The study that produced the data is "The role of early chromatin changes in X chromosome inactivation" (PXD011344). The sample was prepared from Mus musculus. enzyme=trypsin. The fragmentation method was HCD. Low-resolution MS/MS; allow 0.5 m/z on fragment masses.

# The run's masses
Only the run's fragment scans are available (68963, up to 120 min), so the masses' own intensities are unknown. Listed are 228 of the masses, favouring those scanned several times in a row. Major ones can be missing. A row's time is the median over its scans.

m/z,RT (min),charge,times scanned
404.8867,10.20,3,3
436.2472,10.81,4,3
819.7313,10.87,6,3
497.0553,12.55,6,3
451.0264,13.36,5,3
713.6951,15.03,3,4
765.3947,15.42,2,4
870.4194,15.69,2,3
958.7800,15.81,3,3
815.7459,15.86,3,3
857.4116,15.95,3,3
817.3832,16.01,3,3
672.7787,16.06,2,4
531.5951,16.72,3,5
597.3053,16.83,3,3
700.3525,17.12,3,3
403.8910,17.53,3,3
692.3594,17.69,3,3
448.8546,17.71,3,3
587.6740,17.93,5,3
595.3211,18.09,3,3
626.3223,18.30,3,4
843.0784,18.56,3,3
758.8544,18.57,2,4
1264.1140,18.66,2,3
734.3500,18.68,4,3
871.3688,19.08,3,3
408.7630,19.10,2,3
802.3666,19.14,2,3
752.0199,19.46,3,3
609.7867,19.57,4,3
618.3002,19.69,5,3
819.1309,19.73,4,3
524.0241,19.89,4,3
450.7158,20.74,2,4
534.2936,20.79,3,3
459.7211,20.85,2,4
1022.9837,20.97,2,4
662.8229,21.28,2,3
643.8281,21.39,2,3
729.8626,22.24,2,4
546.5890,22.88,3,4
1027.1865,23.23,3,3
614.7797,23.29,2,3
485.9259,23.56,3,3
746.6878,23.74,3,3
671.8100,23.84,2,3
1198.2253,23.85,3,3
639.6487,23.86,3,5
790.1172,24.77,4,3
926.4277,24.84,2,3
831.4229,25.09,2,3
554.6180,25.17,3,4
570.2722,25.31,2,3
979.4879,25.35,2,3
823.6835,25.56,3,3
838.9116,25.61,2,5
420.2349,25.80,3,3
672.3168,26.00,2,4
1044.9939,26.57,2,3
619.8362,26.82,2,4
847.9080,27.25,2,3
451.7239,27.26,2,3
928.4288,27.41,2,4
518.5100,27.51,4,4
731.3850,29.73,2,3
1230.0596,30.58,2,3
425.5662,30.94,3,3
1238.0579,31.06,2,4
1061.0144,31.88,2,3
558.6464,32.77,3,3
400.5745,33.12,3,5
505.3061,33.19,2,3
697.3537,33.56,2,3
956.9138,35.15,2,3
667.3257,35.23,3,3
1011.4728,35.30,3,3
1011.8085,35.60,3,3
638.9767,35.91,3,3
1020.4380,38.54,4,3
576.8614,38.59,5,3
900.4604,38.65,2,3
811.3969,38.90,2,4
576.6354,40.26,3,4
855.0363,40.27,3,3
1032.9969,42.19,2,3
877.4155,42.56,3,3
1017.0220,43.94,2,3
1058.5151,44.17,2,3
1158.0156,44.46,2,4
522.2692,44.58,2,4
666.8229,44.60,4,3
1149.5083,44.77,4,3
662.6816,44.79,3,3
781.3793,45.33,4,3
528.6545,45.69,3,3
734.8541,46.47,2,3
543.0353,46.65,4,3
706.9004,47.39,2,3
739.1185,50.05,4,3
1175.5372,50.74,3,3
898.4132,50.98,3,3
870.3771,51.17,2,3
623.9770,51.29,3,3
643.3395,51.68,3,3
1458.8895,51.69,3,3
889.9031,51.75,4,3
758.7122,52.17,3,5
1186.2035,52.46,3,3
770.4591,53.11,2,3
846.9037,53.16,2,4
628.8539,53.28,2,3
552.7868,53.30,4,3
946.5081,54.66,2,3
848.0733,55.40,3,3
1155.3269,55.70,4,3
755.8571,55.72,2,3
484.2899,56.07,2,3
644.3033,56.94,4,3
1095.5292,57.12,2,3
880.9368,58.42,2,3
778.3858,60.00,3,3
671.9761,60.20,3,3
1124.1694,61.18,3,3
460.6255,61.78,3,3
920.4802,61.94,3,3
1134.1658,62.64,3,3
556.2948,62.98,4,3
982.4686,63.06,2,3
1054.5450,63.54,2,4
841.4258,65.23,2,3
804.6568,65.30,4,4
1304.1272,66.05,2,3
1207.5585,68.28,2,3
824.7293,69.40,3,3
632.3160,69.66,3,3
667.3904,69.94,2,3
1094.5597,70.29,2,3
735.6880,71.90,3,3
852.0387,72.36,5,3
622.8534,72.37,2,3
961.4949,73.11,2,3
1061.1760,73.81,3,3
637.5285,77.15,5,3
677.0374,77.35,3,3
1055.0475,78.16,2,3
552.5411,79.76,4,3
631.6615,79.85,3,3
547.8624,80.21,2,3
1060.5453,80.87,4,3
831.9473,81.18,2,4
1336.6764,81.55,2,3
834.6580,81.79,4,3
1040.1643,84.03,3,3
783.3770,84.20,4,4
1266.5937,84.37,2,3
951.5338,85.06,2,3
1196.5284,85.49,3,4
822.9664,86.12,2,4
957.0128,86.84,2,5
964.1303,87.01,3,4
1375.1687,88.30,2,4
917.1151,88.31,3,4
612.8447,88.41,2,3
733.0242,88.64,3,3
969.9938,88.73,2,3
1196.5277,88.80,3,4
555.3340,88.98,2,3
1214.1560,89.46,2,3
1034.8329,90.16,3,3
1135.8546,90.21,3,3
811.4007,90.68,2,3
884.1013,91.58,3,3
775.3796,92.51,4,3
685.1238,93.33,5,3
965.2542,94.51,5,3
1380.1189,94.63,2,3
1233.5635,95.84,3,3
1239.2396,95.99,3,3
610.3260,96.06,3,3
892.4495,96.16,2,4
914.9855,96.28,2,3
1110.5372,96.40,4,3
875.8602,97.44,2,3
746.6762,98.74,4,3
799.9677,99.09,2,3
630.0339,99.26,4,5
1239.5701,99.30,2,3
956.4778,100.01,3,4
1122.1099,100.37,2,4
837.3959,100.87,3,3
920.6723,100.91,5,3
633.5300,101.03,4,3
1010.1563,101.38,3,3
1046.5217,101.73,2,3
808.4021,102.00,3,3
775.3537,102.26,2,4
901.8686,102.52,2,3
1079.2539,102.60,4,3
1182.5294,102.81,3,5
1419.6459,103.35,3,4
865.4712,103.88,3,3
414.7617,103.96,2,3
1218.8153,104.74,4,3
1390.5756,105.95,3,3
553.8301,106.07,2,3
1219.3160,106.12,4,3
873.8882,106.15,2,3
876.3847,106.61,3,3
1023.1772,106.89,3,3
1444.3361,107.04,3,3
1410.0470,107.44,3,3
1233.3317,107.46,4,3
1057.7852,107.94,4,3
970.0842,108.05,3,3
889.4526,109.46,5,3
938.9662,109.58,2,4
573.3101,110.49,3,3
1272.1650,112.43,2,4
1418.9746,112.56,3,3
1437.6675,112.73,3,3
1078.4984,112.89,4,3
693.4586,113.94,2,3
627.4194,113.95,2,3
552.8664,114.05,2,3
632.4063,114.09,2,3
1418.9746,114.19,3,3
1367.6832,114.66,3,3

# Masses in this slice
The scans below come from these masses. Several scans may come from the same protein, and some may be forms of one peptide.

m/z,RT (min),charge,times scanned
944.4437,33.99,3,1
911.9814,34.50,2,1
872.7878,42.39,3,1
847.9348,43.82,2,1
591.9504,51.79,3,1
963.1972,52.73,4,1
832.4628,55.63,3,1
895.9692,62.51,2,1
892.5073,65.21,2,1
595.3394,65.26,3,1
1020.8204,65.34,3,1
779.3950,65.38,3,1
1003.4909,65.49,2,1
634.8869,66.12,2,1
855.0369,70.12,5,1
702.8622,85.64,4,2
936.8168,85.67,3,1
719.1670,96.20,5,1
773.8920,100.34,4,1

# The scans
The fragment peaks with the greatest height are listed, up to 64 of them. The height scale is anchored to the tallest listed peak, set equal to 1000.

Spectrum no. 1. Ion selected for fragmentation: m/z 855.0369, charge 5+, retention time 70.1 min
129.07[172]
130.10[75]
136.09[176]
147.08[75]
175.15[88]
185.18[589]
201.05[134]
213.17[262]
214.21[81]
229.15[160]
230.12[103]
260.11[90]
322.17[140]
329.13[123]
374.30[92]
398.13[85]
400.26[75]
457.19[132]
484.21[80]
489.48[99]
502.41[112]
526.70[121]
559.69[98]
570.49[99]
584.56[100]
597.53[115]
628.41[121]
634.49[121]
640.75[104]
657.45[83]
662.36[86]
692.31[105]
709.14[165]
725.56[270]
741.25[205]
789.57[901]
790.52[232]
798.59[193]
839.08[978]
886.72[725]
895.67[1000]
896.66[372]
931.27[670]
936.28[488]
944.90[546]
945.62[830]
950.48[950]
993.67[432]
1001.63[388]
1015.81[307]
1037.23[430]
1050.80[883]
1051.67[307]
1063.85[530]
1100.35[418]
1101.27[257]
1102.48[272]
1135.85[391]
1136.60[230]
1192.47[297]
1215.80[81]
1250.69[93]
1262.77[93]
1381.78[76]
Ions assigned:
mz,ion
129.07,y1-H2O
147.08,y1
185.18,a2
213.17,b2
260.11,y2
502.41,y4
886.72,y15++
895.67,b17++
936.28,y16++
944.90,b18++
993.67,y17++
1001.63,b19++
1037.23,b20++
1050.80,y18++
1100.35,y19++
1102.48,b11-NH3
1135.85,y20++
1215.80,y33+++ or b12-NH3
1250.69,b24++
Top candidate: VIPDSDAHRAGLQEGDQVLAVNDVDFQDIEHSKAVEILK - probable
Source protein: PDZ domain-containing protein 11 (Pdzd11, Q9CZG9)

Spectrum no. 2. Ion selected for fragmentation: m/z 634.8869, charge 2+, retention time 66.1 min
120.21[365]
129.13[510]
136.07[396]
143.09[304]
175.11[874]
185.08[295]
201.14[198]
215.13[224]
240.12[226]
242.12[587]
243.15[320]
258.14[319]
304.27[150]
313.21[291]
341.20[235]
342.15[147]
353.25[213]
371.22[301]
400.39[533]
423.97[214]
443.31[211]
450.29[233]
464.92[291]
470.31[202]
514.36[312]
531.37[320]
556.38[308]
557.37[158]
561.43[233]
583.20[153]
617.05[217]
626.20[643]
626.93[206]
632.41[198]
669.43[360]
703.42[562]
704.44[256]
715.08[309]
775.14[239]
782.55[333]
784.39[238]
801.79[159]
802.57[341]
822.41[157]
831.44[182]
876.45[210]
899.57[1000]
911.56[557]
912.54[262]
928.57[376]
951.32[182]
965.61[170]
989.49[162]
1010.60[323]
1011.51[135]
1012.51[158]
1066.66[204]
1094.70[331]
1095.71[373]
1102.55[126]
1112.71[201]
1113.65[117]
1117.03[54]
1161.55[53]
Ions assigned:
mz,ion
129.13,b2
175.11,y1
242.12,b3
304.27,y2
313.21,a4
341.20,b4
400.39,y6++
443.31,y3-NH3
464.92,y7++
470.31,b5
514.36,y8++
583.20,b6
626.20,p-H2O++
928.57,y7
965.61,b9
1066.66,a10
1094.70,b10
Top candidate: AGLVELLLRER - secure
Source protein: Beta-2-syntrophin (Sntb2, Q61235)

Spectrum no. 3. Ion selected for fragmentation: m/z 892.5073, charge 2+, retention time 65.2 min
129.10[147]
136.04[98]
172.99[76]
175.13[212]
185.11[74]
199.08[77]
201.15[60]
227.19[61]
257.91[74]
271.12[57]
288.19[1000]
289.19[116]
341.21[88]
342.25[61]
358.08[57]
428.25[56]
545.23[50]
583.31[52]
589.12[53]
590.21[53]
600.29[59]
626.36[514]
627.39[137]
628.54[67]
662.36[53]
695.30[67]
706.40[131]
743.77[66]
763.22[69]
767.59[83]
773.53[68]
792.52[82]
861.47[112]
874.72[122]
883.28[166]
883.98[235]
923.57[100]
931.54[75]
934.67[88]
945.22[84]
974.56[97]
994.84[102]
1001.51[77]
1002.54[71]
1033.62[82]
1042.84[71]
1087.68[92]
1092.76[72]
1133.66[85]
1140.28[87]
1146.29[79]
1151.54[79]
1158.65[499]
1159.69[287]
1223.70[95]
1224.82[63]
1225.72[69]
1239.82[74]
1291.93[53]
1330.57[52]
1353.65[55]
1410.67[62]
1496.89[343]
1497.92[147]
Ions assigned:
mz,ion
175.13,y1
185.11,b2
271.12,y2-NH3
288.19,y2
341.21,b3
626.36,b6
627.39,b6 isotope
792.52,b8-H2O
861.47,y8
883.28,p-H2O++
923.57,b9
974.56,y9
1087.68,y10
1092.76,b11-NH3
1158.65,y11
1159.69,y11 isotope
1223.70,b12
1224.82,b12 isotope
1330.57,y13
1496.89,b15
1497.92,b15 isotope
Top candidate: ALRLGDAILSVNGTDLR - secure
Source protein: Beta-2-syntrophin (Sntb2, Q61235)

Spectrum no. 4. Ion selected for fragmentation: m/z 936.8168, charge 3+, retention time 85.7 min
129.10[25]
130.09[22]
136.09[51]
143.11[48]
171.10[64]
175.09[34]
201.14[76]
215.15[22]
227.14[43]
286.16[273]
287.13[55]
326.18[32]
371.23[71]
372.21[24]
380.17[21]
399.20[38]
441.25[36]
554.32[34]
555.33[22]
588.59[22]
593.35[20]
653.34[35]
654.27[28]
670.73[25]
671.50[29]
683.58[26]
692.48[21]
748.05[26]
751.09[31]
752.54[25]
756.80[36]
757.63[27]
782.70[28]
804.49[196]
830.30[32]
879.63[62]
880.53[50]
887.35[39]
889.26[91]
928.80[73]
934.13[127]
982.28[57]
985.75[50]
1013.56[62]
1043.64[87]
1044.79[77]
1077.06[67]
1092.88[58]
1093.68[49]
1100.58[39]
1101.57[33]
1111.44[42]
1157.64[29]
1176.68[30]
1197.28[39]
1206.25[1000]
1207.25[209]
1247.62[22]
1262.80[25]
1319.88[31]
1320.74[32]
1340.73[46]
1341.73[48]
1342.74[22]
Ions assigned:
mz,ion
136.09,imm. Y
143.11,a2
171.10,b2
175.09,y1
286.16,b3
399.20,b4
683.58,b13++
804.49,y6
879.63,y15++
985.75,y17++
1092.88,y19++
1319.88,y23++
1340.73,y11
1341.73,y11 isotope
Top candidate: GLDIPEVDLVVQSCPPKDVESYIHR - secure
Source protein: Nucleolar RNA helicase 2 (Ddx21, Q9JIK5)

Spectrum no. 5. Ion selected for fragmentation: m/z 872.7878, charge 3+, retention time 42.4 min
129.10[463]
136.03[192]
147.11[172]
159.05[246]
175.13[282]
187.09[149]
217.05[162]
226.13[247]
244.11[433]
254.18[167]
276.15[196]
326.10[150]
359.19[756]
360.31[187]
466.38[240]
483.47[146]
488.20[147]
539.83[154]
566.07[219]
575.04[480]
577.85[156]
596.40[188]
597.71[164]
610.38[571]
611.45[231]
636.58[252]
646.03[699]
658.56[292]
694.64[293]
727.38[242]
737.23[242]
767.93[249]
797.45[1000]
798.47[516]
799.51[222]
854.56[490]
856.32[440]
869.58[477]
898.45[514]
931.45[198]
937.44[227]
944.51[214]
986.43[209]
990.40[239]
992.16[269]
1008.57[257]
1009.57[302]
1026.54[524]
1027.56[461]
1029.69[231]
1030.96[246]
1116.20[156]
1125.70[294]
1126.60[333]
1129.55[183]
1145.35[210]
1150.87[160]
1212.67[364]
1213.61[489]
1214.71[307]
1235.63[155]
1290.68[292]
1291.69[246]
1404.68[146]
Ions assigned:
mz,ion
159.05,a2
175.13,y1
187.09,b2
244.11,y2-H2O
359.19,y3
360.31,y3 isotope
575.04,b12++
610.38,b13++
646.03,b14++
797.45,y7
798.47,y7 isotope
898.45,y8
931.45,b10-H2O
1008.57,y9-H2O
1009.57,y9-NH3
1026.54,y9
1125.70,y10
1129.55,b23++
1212.67,y11
1290.68,b14
1291.69,b14 isotope
Top candidate: SVLHPPGSSSQAAAISVQTPQNVPSR at M+1 - favoured; alternatively SVLHPPGSSSQ[Deamidated]AAAISVQTPQNVPSR - outside chance
Either deamidation, or the instrument picked a heavier isotope.
Source protein: Eukaryotic translation initiation factor 4E transporter (Eif4enif1, Q9EST3)

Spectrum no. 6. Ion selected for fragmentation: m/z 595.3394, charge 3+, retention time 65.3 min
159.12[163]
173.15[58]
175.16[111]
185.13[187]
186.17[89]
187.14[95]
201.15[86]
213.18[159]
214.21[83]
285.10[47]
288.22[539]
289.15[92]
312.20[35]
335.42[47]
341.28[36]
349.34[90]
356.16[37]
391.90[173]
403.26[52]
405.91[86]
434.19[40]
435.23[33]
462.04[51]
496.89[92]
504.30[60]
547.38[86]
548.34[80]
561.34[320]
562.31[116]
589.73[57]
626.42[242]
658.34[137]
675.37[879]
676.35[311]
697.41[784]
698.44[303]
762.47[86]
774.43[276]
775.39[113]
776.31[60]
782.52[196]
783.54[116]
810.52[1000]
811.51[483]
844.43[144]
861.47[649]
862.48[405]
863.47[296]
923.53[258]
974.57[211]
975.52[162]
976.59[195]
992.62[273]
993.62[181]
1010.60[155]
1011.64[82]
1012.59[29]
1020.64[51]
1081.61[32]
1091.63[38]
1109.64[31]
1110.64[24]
The same neutral mass as scan 3, in a different charge state and at about the same time. Shared peaks include scan 3's b2, b3, b6, b9, y1, y2, y8 and y9.
Ions assigned:
mz,ion
175.16,y1
185.13,b2
288.22,y2
341.28,b3
349.34,b7++
403.26,y3
405.91,b8++
496.89,b10-H2O++
504.30,y4
561.34,y5
562.31,y5 isotope
626.42,b6
658.34,y6-NH3
675.37,y6
676.35,y6 isotope
697.41,b7
698.44,b7 isotope
774.43,y7
775.39,y7 isotope
810.52,b8
811.51,b8 isotope
844.43,y8-NH3
861.47,y8
862.48,y8 isotope
923.53,b9
974.57,y9
975.52,y9 isotope
992.62,b10-H2O
993.62,b10-H2O isotope
1010.60,b10
1011.64,b10 isotope
1091.63,b11-H2O
1109.64,b11
1110.64,b11 isotope
Top candidate: ALRLGDAILSVNGTDLR - secure
Source protein: Beta-2-syntrophin (Sntb2, Q61235)

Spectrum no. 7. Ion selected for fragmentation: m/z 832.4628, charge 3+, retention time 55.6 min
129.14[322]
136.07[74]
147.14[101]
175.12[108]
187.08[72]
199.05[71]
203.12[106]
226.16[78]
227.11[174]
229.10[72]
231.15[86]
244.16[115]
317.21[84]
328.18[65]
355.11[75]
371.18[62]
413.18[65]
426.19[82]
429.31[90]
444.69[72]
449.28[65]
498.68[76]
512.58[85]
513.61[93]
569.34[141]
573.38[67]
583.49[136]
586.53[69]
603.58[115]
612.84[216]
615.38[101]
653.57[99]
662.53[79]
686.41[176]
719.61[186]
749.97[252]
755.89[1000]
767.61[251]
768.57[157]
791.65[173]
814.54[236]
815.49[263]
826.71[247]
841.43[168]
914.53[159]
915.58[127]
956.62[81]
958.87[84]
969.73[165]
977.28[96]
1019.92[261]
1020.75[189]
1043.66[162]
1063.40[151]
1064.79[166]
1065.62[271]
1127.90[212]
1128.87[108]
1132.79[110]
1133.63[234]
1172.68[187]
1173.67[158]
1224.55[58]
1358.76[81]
Ions assigned:
mz,ion
129.14,y1-H2O
147.14,y1
317.21,y3
371.18,b3
569.34,b11++
612.84,b12++
615.38,y6
653.57,b13-H2O++
662.53,b13++
686.41,y7
791.65,b15++
815.49,y8
841.43,b16++
914.53,y9
969.73,b19++
1019.92,y20++
1043.66,y10
1063.40,y21++
1127.90,y22++
1172.68,y11
1173.67,y11 isotope
1224.55,b12
1358.76,y13
Top candidate: LKESSHSGVVLSVEEVEAGLKGLK - secure
Source protein: Eukaryotic translation initiation factor 4E transporter (Eif4enif1, Q9EST3)

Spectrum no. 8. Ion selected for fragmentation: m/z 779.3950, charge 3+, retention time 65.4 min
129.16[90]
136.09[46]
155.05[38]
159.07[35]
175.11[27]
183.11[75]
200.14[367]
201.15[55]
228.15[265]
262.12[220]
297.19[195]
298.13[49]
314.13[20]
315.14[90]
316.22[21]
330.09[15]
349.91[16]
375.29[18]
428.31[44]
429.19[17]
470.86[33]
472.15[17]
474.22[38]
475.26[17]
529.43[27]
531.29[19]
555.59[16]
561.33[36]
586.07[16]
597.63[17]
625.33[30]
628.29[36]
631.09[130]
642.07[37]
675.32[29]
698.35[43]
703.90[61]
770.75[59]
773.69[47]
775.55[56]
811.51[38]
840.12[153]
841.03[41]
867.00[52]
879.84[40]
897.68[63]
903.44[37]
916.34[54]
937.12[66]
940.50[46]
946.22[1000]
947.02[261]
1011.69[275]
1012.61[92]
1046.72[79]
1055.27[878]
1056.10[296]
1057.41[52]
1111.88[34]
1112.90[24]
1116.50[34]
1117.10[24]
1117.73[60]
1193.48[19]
Ions assigned:
mz,ion
175.11,y1
200.14,a2
228.15,b2
262.12,y2
297.19,b3-H2O
315.14,b3
470.86,y8++
474.22,y4
561.33,y5
631.09,y16+++
698.35,y6
840.12,y14++
897.68,y15++
940.50,y8
946.22,y16++
1011.69,y17++
1055.27,y18++
1111.88,y19++
Top candidate: NLSMPDLENRLIELHSPDSR - secure
Source protein: Beta-2-syntrophin (Sntb2, Q61235)

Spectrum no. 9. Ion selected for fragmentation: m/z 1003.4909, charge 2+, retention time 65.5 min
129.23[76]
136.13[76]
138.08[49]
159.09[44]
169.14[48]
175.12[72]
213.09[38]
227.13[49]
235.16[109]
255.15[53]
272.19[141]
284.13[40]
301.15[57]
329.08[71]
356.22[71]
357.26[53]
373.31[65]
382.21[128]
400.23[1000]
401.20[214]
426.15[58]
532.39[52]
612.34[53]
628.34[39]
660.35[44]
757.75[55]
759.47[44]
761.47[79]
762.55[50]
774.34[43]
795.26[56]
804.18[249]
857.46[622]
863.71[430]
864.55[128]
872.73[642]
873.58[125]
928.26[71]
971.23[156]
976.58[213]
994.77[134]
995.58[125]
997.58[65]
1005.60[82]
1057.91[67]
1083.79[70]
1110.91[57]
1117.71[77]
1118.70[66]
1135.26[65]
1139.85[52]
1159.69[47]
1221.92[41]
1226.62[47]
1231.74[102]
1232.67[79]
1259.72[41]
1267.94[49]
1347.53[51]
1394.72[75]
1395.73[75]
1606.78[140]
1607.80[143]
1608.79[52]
Ions assigned:
mz,ion
136.13,imm. Y
175.12,y1
235.16,a2
255.15,y2-NH3
272.19,y2
382.21,b3-H2O
400.23,b3
401.20,b3 isotope
532.39,y4
612.34,b5
660.35,y5
761.47,y6
762.55,y6 isotope
804.18,y13++
857.46,y7-NH3
863.71,y14-H2O++
872.73,y14++
994.77,p-H2O++
1117.71,y9
1118.70,y9 isotope
1231.74,y10
1232.67,y10 isotope
1394.72,y11
1395.73,y11 isotope
1606.78,y13
1607.80,y13 isotope
Top candidate: VYHPDYNNELTQFLPR - secure
Source protein: PDZ domain-containing protein 11 (Pdzd11, Q9CZG9)

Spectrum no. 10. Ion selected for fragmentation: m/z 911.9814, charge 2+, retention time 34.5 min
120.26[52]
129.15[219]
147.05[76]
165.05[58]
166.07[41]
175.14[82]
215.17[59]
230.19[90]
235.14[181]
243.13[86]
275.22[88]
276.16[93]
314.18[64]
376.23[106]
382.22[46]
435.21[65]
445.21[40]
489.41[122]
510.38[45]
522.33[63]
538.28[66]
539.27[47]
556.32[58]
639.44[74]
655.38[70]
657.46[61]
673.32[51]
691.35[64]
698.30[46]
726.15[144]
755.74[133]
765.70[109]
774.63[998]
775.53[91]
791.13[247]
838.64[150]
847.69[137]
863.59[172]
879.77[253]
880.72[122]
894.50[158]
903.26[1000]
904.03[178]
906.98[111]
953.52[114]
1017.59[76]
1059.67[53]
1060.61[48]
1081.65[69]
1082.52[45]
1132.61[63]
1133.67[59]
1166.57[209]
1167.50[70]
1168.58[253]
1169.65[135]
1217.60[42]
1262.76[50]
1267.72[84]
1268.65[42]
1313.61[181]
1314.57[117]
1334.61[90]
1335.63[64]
Ions assigned:
mz,ion
129.15,y1-H2O
147.05,y1
215.17,a2
243.13,b2
275.22,y2
314.18,b3
376.23,y3
489.41,y4
538.28,b5-H2O
556.32,b5
655.38,b6
673.32,y6-H2O
691.35,y6
755.74,y13++
774.63,b14++
791.13,y14++
838.64,y7 or y15-H2O++
847.69,y15++
903.26,p-H2O++
953.52,y8
1081.65,y9
1082.52,y9 isotope
1132.61,b10
1168.58,y10
1169.65,y10 isotope
1267.72,y11
1268.65,y11 isotope
1334.61,b12
1335.63,b12 isotope
Top candidate: ELANQVSKDFSDITKK - secure
Source protein: Nucleolar RNA helicase 2 (Ddx21, Q9JIK5)

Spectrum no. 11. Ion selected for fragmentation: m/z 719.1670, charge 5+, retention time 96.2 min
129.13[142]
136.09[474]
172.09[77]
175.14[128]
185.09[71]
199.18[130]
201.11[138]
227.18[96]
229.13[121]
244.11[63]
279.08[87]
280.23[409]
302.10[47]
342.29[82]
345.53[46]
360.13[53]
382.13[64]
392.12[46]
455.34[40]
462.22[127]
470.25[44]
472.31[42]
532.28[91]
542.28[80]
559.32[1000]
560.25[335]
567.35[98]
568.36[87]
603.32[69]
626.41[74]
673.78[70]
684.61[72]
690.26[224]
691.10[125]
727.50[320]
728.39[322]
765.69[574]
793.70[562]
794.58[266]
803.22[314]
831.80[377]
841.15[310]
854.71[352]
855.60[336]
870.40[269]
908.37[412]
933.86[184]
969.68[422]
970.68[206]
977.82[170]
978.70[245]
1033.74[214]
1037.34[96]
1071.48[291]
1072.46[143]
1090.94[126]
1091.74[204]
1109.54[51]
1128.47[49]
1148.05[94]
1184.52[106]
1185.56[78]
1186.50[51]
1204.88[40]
Ions assigned:
mz,ion
136.09,imm. Y
172.09,b4++
175.14,y1
201.11,a2
229.13,b2
280.23,y4++
462.22,y3
542.28,y4-NH3
559.32,y4
560.25,y4 isotope
690.26,y5
691.10,y5 isotope
765.69,b20+++
803.22,b21+++
841.15,b22+++
854.71,b15++
908.37,y7
969.68,b17++
1033.74,b18++
1071.48,y8
1072.46,y8 isotope
1090.94,b19++
1148.05,b20++
1184.52,y9
1185.56,y9 isotope
Top candidate: LDGGRQQWRPVLMAVTEKDLLLYDCMPWTR at M+1 - probable
Source protein: Beta-2-syntrophin (Sntb2, Q61235)

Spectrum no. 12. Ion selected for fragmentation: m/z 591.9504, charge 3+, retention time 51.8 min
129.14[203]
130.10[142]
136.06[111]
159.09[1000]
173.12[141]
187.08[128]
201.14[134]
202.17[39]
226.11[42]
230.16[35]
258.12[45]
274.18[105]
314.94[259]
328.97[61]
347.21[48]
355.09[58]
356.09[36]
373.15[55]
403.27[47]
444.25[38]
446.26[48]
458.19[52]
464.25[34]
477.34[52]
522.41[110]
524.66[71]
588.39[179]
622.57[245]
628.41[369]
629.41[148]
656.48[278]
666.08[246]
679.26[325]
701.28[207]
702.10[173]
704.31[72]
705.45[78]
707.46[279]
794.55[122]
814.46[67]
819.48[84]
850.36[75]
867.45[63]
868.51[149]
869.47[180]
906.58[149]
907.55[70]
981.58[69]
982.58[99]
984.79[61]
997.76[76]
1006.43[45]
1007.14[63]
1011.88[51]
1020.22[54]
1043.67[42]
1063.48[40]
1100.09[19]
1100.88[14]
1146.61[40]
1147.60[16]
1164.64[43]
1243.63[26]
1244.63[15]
Ions assigned:
mz,ion
136.06,imm. Y
159.09,imm. W
187.08,b2
314.94,b6++
328.97,y6++
347.21,y3
373.15,b3
444.25,b4
446.26,y4
522.41,y9++
622.57,y11++
628.41,b6
629.41,b6 isotope
656.48,y6
666.08,y12++
701.28,y13++
705.45,b13-H2O++
794.55,y14++
819.48,y7
850.36,b8-H2O
868.51,b8
906.58,y8
907.55,y8 isotope
1043.67,y9
1146.61,y10
1147.60,y10 isotope
1243.63,y11
1244.63,y11 isotope
Top candidate: DAWASPCHSYPLVATR - secure
Source protein: Beta-2-syntrophin (Sntb2, Q61235)

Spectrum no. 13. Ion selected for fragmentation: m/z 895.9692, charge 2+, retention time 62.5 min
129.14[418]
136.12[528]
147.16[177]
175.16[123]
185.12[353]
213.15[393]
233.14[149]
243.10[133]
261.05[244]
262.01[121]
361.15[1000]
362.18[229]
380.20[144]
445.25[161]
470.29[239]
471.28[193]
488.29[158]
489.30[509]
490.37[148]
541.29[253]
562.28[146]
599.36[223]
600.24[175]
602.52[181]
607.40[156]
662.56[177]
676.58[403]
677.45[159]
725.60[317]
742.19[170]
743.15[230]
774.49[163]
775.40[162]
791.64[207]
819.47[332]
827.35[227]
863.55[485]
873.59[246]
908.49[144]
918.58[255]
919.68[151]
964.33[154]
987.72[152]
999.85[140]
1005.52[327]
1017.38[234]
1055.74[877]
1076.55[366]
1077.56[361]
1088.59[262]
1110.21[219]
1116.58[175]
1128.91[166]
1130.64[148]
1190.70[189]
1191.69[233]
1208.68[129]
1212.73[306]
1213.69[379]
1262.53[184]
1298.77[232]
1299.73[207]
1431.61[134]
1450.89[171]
Ions assigned:
mz,ion
129.14,y1-H2O
136.12,imm. Y
147.16,y1
445.25,y4
541.29,y5-H2O
599.36,b5
662.56,y6
827.35,b8
1077.56,y11
1191.69,y12
1213.69,b12-H2O
Top candidate: LPQYPNGGTSICNGLKK at M+1 - uncertain
Source protein: Chloride channel accessory 3B (Clca3b, E9PUL3), if the peptide is right

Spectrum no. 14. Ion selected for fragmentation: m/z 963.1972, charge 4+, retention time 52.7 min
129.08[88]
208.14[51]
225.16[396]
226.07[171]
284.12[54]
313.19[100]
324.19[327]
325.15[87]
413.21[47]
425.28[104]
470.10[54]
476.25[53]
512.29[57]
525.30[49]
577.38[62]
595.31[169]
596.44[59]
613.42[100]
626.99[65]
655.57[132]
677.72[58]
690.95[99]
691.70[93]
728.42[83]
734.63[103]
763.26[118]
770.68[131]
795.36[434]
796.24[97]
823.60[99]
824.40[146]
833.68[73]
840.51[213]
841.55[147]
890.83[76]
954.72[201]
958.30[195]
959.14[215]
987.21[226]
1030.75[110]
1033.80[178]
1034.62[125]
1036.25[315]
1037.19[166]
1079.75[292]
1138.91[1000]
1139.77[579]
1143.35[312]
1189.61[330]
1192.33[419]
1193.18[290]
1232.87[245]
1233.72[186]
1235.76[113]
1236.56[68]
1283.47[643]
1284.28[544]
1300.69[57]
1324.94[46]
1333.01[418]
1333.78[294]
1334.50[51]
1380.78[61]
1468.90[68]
Ions assigned:
mz,ion
129.08,y1-H2O
208.14,b2-H2O
313.19,b3
525.30,b5
595.31,b6-NH3
596.44,b6-NH3 isotope
626.99,b11++
655.57,b12++
728.42,y6
734.63,b14++
795.36,y22+++
823.60,b8-NH3
824.40,y23+++
840.51,b8
841.55,b8 isotope
890.83,b17++
987.21,y19-H3PO4++ or y18++
1030.75,y20-H3PO4++
1036.25,y19++
1079.75,y20++ or y10-H3PO4
1143.35,y21++ or y22-H3PO4++
1192.33,y22++
1380.78,b13
Top candidate: KPSLVSDLPWEGASPQSPSFSGSEDSGS[Phospho]PKHQNTTK - outside chance; alternatively KPSLVSDLPWEGASPQSPSFSGSEDSGSPKHQNTT[Phospho]K - outside chance; alternatively KPSLVSDLPWEGASPQSPSFSGSEDSGSPKHQNT[Phospho]TK - outside chance; alternatively KPSLVSDLPWEGASPQSPSFSGSEDS[Phospho]GSPKHQNTTK - outside chance
Localization is not certain.
Source protein: Beta-2-syntrophin (Sntb2, Q61235), if the peptide is right

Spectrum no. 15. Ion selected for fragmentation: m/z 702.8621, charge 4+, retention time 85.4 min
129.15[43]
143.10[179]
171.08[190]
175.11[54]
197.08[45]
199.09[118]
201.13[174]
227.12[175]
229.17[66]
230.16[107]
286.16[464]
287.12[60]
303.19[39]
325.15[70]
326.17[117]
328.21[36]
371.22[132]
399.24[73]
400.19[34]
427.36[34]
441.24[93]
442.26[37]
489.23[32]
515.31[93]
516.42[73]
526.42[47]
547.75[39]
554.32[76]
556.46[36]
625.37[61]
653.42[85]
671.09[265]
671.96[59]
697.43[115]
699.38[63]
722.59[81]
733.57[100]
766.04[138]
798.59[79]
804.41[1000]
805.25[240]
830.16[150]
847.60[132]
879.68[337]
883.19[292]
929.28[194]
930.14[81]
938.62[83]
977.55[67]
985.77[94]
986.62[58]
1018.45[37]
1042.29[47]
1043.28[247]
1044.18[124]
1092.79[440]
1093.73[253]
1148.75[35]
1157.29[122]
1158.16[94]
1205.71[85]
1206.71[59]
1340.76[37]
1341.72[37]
The same neutral mass as scan 4, at another charge and at about the same time. Recurring here: that scan's b3, b4, y1, y6, y11, y15++, y17++ and y19++.
Ions assigned:
mz,ion
143.10,a2
171.08,b2
175.11,y1
286.16,b3
371.22,a4
399.24,b4
625.37,b6
671.09,y11++
722.59,y12++
766.04,y13++
804.41,y6
805.25,y6 isotope
830.16,y14++
879.68,y15++
929.28,y16++
985.77,y17++
1018.45,y8
1043.28,y18++
1092.79,y19++
1157.29,y20++
1205.71,y21++
1340.76,y11
1341.72,y11 isotope
Top candidate: GLDIPEVDLVVQSCPPKDVESYIHR - secure
Source protein: Nucleolar RNA helicase 2 (Ddx21, Q9JIK5)

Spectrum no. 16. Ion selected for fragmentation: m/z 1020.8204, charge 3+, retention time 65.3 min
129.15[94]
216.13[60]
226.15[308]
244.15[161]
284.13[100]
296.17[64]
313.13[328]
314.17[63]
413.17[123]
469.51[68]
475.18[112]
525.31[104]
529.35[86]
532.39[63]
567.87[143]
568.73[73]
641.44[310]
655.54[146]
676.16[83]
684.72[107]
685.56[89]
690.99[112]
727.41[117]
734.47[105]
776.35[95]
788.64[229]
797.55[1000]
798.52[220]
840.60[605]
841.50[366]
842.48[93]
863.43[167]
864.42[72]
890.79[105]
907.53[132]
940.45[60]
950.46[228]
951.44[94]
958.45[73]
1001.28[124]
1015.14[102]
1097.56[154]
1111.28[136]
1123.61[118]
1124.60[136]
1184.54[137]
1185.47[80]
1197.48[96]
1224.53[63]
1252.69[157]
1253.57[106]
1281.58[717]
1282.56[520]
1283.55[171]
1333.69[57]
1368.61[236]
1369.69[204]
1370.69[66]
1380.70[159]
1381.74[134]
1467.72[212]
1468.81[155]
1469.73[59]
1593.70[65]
Ions assigned:
mz,ion
129.15,y1-H2O
226.15,b2
244.15,y2
313.13,b3
469.51,b9++
475.18,y5
525.31,b5
641.44,y13++
655.54,b12++
684.72,y14++
690.99,b13++
727.41,b7
734.47,b14++
797.55,y16++
840.60,b8
841.50,b8 isotope
863.43,y9
864.42,y9 isotope
890.79,b17++
950.46,y10
951.44,y10 isotope
1015.14,p-H2O+++
1097.56,y11
1111.28,y22++
1123.61,b10
1184.54,y12
1185.47,y12 isotope
1252.69,b11
1253.57,b11 isotope
1281.58,y13
1282.56,y13 isotope
1368.61,y14
1369.69,y14 isotope
1380.70,b13
1381.74,b13 isotope
1467.72,b14
1468.81,b14 isotope
1593.70,y16
Top candidate: KPSLVSDLPWEGASPQSPSFSGSEDSGSPK - secure
Source protein: Beta-2-syntrophin (Sntb2, Q61235)

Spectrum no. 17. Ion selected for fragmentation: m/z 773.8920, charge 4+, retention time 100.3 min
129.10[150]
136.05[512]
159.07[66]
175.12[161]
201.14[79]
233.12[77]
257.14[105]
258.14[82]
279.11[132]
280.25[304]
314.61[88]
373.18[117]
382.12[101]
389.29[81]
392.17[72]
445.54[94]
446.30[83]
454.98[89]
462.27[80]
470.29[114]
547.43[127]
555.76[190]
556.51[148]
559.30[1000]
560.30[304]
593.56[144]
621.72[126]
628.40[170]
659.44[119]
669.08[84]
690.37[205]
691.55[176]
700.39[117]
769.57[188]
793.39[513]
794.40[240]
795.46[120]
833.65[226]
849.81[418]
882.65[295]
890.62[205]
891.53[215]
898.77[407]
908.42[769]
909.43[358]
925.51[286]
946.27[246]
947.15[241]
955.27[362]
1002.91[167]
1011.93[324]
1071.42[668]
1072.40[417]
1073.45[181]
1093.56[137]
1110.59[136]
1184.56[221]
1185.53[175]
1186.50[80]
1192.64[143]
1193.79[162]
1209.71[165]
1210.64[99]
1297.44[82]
Ions assigned:
mz,ion
136.05,imm. Y
159.07,imm. W
175.12,y1
257.14,b2
280.25,y4++
454.98,b7++ or y7++
462.27,y3
555.76,b9++ or b14-H2O+++
559.30,y4
560.30,y4 isotope
690.37,y5
769.57,p-H2O++++
793.39,y6
794.40,y6 isotope
891.53,b7-NH3
898.77,b15++
908.42,y7
909.43,y7 isotope
946.27,b16-H2O++ or y23+++
955.27,b16++
1011.93,b17++
1071.42,y8
1072.40,y8 isotope
1110.59,b9
1184.56,y9
1185.53,y9 isotope
1192.64,b10-NH3
1209.71,b10
1210.64,b10 isotope
Top candidate: QQWRPVLMAVTEKDLLLYDCMPWTR - secure
Source protein: Beta-2-syntrophin (Sntb2, Q61235)

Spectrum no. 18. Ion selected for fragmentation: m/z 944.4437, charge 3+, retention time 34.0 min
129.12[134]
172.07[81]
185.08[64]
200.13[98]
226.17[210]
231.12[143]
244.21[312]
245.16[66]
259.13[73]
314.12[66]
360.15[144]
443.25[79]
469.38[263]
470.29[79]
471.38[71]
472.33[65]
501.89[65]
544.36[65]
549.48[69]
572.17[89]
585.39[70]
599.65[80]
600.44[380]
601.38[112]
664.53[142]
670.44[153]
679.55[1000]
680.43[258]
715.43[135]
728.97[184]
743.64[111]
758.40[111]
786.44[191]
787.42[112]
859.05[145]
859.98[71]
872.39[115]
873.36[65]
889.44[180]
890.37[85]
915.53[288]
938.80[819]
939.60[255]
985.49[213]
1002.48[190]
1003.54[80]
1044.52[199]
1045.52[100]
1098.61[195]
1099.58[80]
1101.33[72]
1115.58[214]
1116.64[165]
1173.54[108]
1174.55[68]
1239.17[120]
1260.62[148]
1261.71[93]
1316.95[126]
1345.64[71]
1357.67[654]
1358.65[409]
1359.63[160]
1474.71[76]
Ions assigned:
mz,ion
129.12,y1-H2O
172.07,a2
200.13,b2
226.17,y2-H2O
244.21,y2
469.38,y4
470.29,y4 isotope
501.89,b9++
600.44,y5
601.38,y5 isotope
664.53,b12-H2O++
670.44,y12-H2O++
679.55,y12++
715.43,y6
728.97,b13-H2O++
786.44,y7
787.42,y7 isotope
859.05,y15++
872.39,b8-NH3
873.36,b8-NH3 isotope
889.44,b8
890.37,b8 isotope
915.53,y8
938.80,p-H2O+++
985.49,b9-NH3
1002.48,b9
1003.54,b9 isotope
1044.52,y9
1045.52,y9 isotope
1098.61,b10-NH3
1099.58,b10-NH3 isotope
1115.58,b10
1173.54,y10
1174.55,y10 isotope
1260.62,y11
1261.71,y11 isotope
1316.95,y23++
1345.64,b12
1357.67,y12
1358.65,y12 isotope
1474.71,b13
Top candidate: QADSETKEIITEEPSEEEADMPKPK - secure
Source protein: Nucleolar RNA helicase 2 (Ddx21, Q9JIK5)

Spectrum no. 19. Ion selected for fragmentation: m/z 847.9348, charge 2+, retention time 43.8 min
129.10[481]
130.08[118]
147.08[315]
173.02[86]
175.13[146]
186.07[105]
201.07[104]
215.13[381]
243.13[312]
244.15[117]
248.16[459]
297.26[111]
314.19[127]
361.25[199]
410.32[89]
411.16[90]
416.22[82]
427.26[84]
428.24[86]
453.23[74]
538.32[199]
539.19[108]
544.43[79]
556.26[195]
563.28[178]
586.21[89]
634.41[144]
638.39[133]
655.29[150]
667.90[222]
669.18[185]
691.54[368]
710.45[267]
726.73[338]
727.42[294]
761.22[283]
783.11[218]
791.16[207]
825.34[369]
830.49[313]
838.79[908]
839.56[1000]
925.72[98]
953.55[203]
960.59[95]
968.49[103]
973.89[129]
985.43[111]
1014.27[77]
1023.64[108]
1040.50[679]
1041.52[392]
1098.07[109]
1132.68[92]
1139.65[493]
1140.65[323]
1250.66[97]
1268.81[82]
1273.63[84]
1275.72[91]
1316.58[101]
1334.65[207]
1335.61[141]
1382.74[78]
Against scan 10, this peptide measures about 128.09 Da lighter. The peaks in common include that scan's b2, b3, b5, b6, b10, b12 and y1. Moved by the same mass: scan 10's y3 to 248.16 (y2 here), y4 to 361.25 (y3 here), y6 to 563.28 (y5 here), y8 to 825.34 (y7 here), y9 to 953.55 (y8 here).
Ions assigned:
mz,ion
129.10,y1-H2O
147.08,y1
215.13,a2
243.13,b2
248.16,y2
314.19,b3
361.25,y3
410.32,b4-H2O
411.16,b4-NH3
428.24,b4
538.32,b5-H2O
556.26,b5
563.28,y5
634.41,y11++
638.39,b6-NH3
655.29,b6
667.90,b12++
691.54,y12++
710.45,y6
726.73,y13++
825.34,y7
838.79,p-H2O++
953.55,y8
968.49,b9-NH3
985.43,b9
1040.50,y9
1041.52,y9 isotope
1132.68,b10
1139.65,y10
1140.65,y10 isotope
1250.66,y11-NH3
1316.58,b12-H2O
1334.65,b12
1335.61,b12 isotope
Top candidate: ELANQVSKDFSDITK - secure
Source protein: Nucleolar RNA helicase 2 (Ddx21, Q9JIK5)

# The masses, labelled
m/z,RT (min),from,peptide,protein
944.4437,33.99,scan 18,QADSETKEIITEEPSEEEADMPKPK,Ddx21
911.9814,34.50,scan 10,ELANQVSKDFSDITKK,Ddx21
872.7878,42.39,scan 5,SVLHPPGSSSQAAAISVQTPQNVPSR at M+1 (uncertain),Eif4enif1
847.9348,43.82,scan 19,ELANQVSKDFSDITK,Ddx21
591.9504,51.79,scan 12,DAWASPCHSYPLVATR,Sntb2
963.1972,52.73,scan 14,KPSLVSDLPWEGASPQSPSFSGSEDSGS[Phospho]PKHQNTTK (only a guess),"Sntb2, if the peptide is right"
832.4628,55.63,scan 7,LKESSHSGVVLSVEEVEAGLKGLK,Eif4enif1
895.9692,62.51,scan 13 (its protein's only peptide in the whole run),LPQYPNGGTSICNGLKK at M+1 (uncertain),"Clca3b, if the peptide is right (rests on one peptide)"
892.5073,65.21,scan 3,ALRLGDAILSVNGTDLR,Sntb2
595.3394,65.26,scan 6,ALRLGDAILSVNGTDLR,Sntb2
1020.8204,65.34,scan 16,KPSLVSDLPWEGASPQSPSFSGSEDSGSPK,Sntb2
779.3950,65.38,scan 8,NLSMPDLENRLIELHSPDSR,Sntb2
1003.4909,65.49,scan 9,VYHPDYNNELTQFLPR,Pdzd11
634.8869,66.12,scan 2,AGLVELLLRER,Sntb2
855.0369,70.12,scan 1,VIPDSDAHRAGLQEGDQVLAVNDVDFQDIEHSKAVEILK,Pdzd11
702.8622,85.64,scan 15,GLDIPEVDLVVQSCPPKDVESYIHR,Ddx21
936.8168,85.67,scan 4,GLDIPEVDLVVQSCPPKDVESYIHR,Ddx21
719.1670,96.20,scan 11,LDGGRQQWRPVLMAVTEKDLLLYDCMPWTR at M+1,Sntb2
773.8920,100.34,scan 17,QQWRPVLMAVTEKDLLLYDCMPWTR,Sntb2

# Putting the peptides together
- Scans 1 and 9: 2 peptides of PDZ domain-containing protein 11 (Pdzd11, Q9CZG9). These scans cover residues 31-46 and 77-115 of its 140 residues.
- Scans 2, 3, 6, 8, 11, 12, 16 and 17: 7 peptides of Beta-2-syntrophin (Sntb2, Q61235). These scans cover residues 10-20, 136-152, 186-215, 236-255 and 318-363 of its 520 residues. Scan 14 may belong here too.
- Scans 4, 10, 15, 18 and 19: 4 peptides of Nucleolar RNA helicase 2 (Ddx21, Q9JIK5). These scans cover residues 104-128, 343-358 and 572-596 of its 851 residues.
- Scans 5 and 7: 2 peptides of Eukaryotic translation initiation factor 4E transporter (Eif4enif1, Q9EST3). These scans cover residues 422-445 and 904-929 of its 983 residues.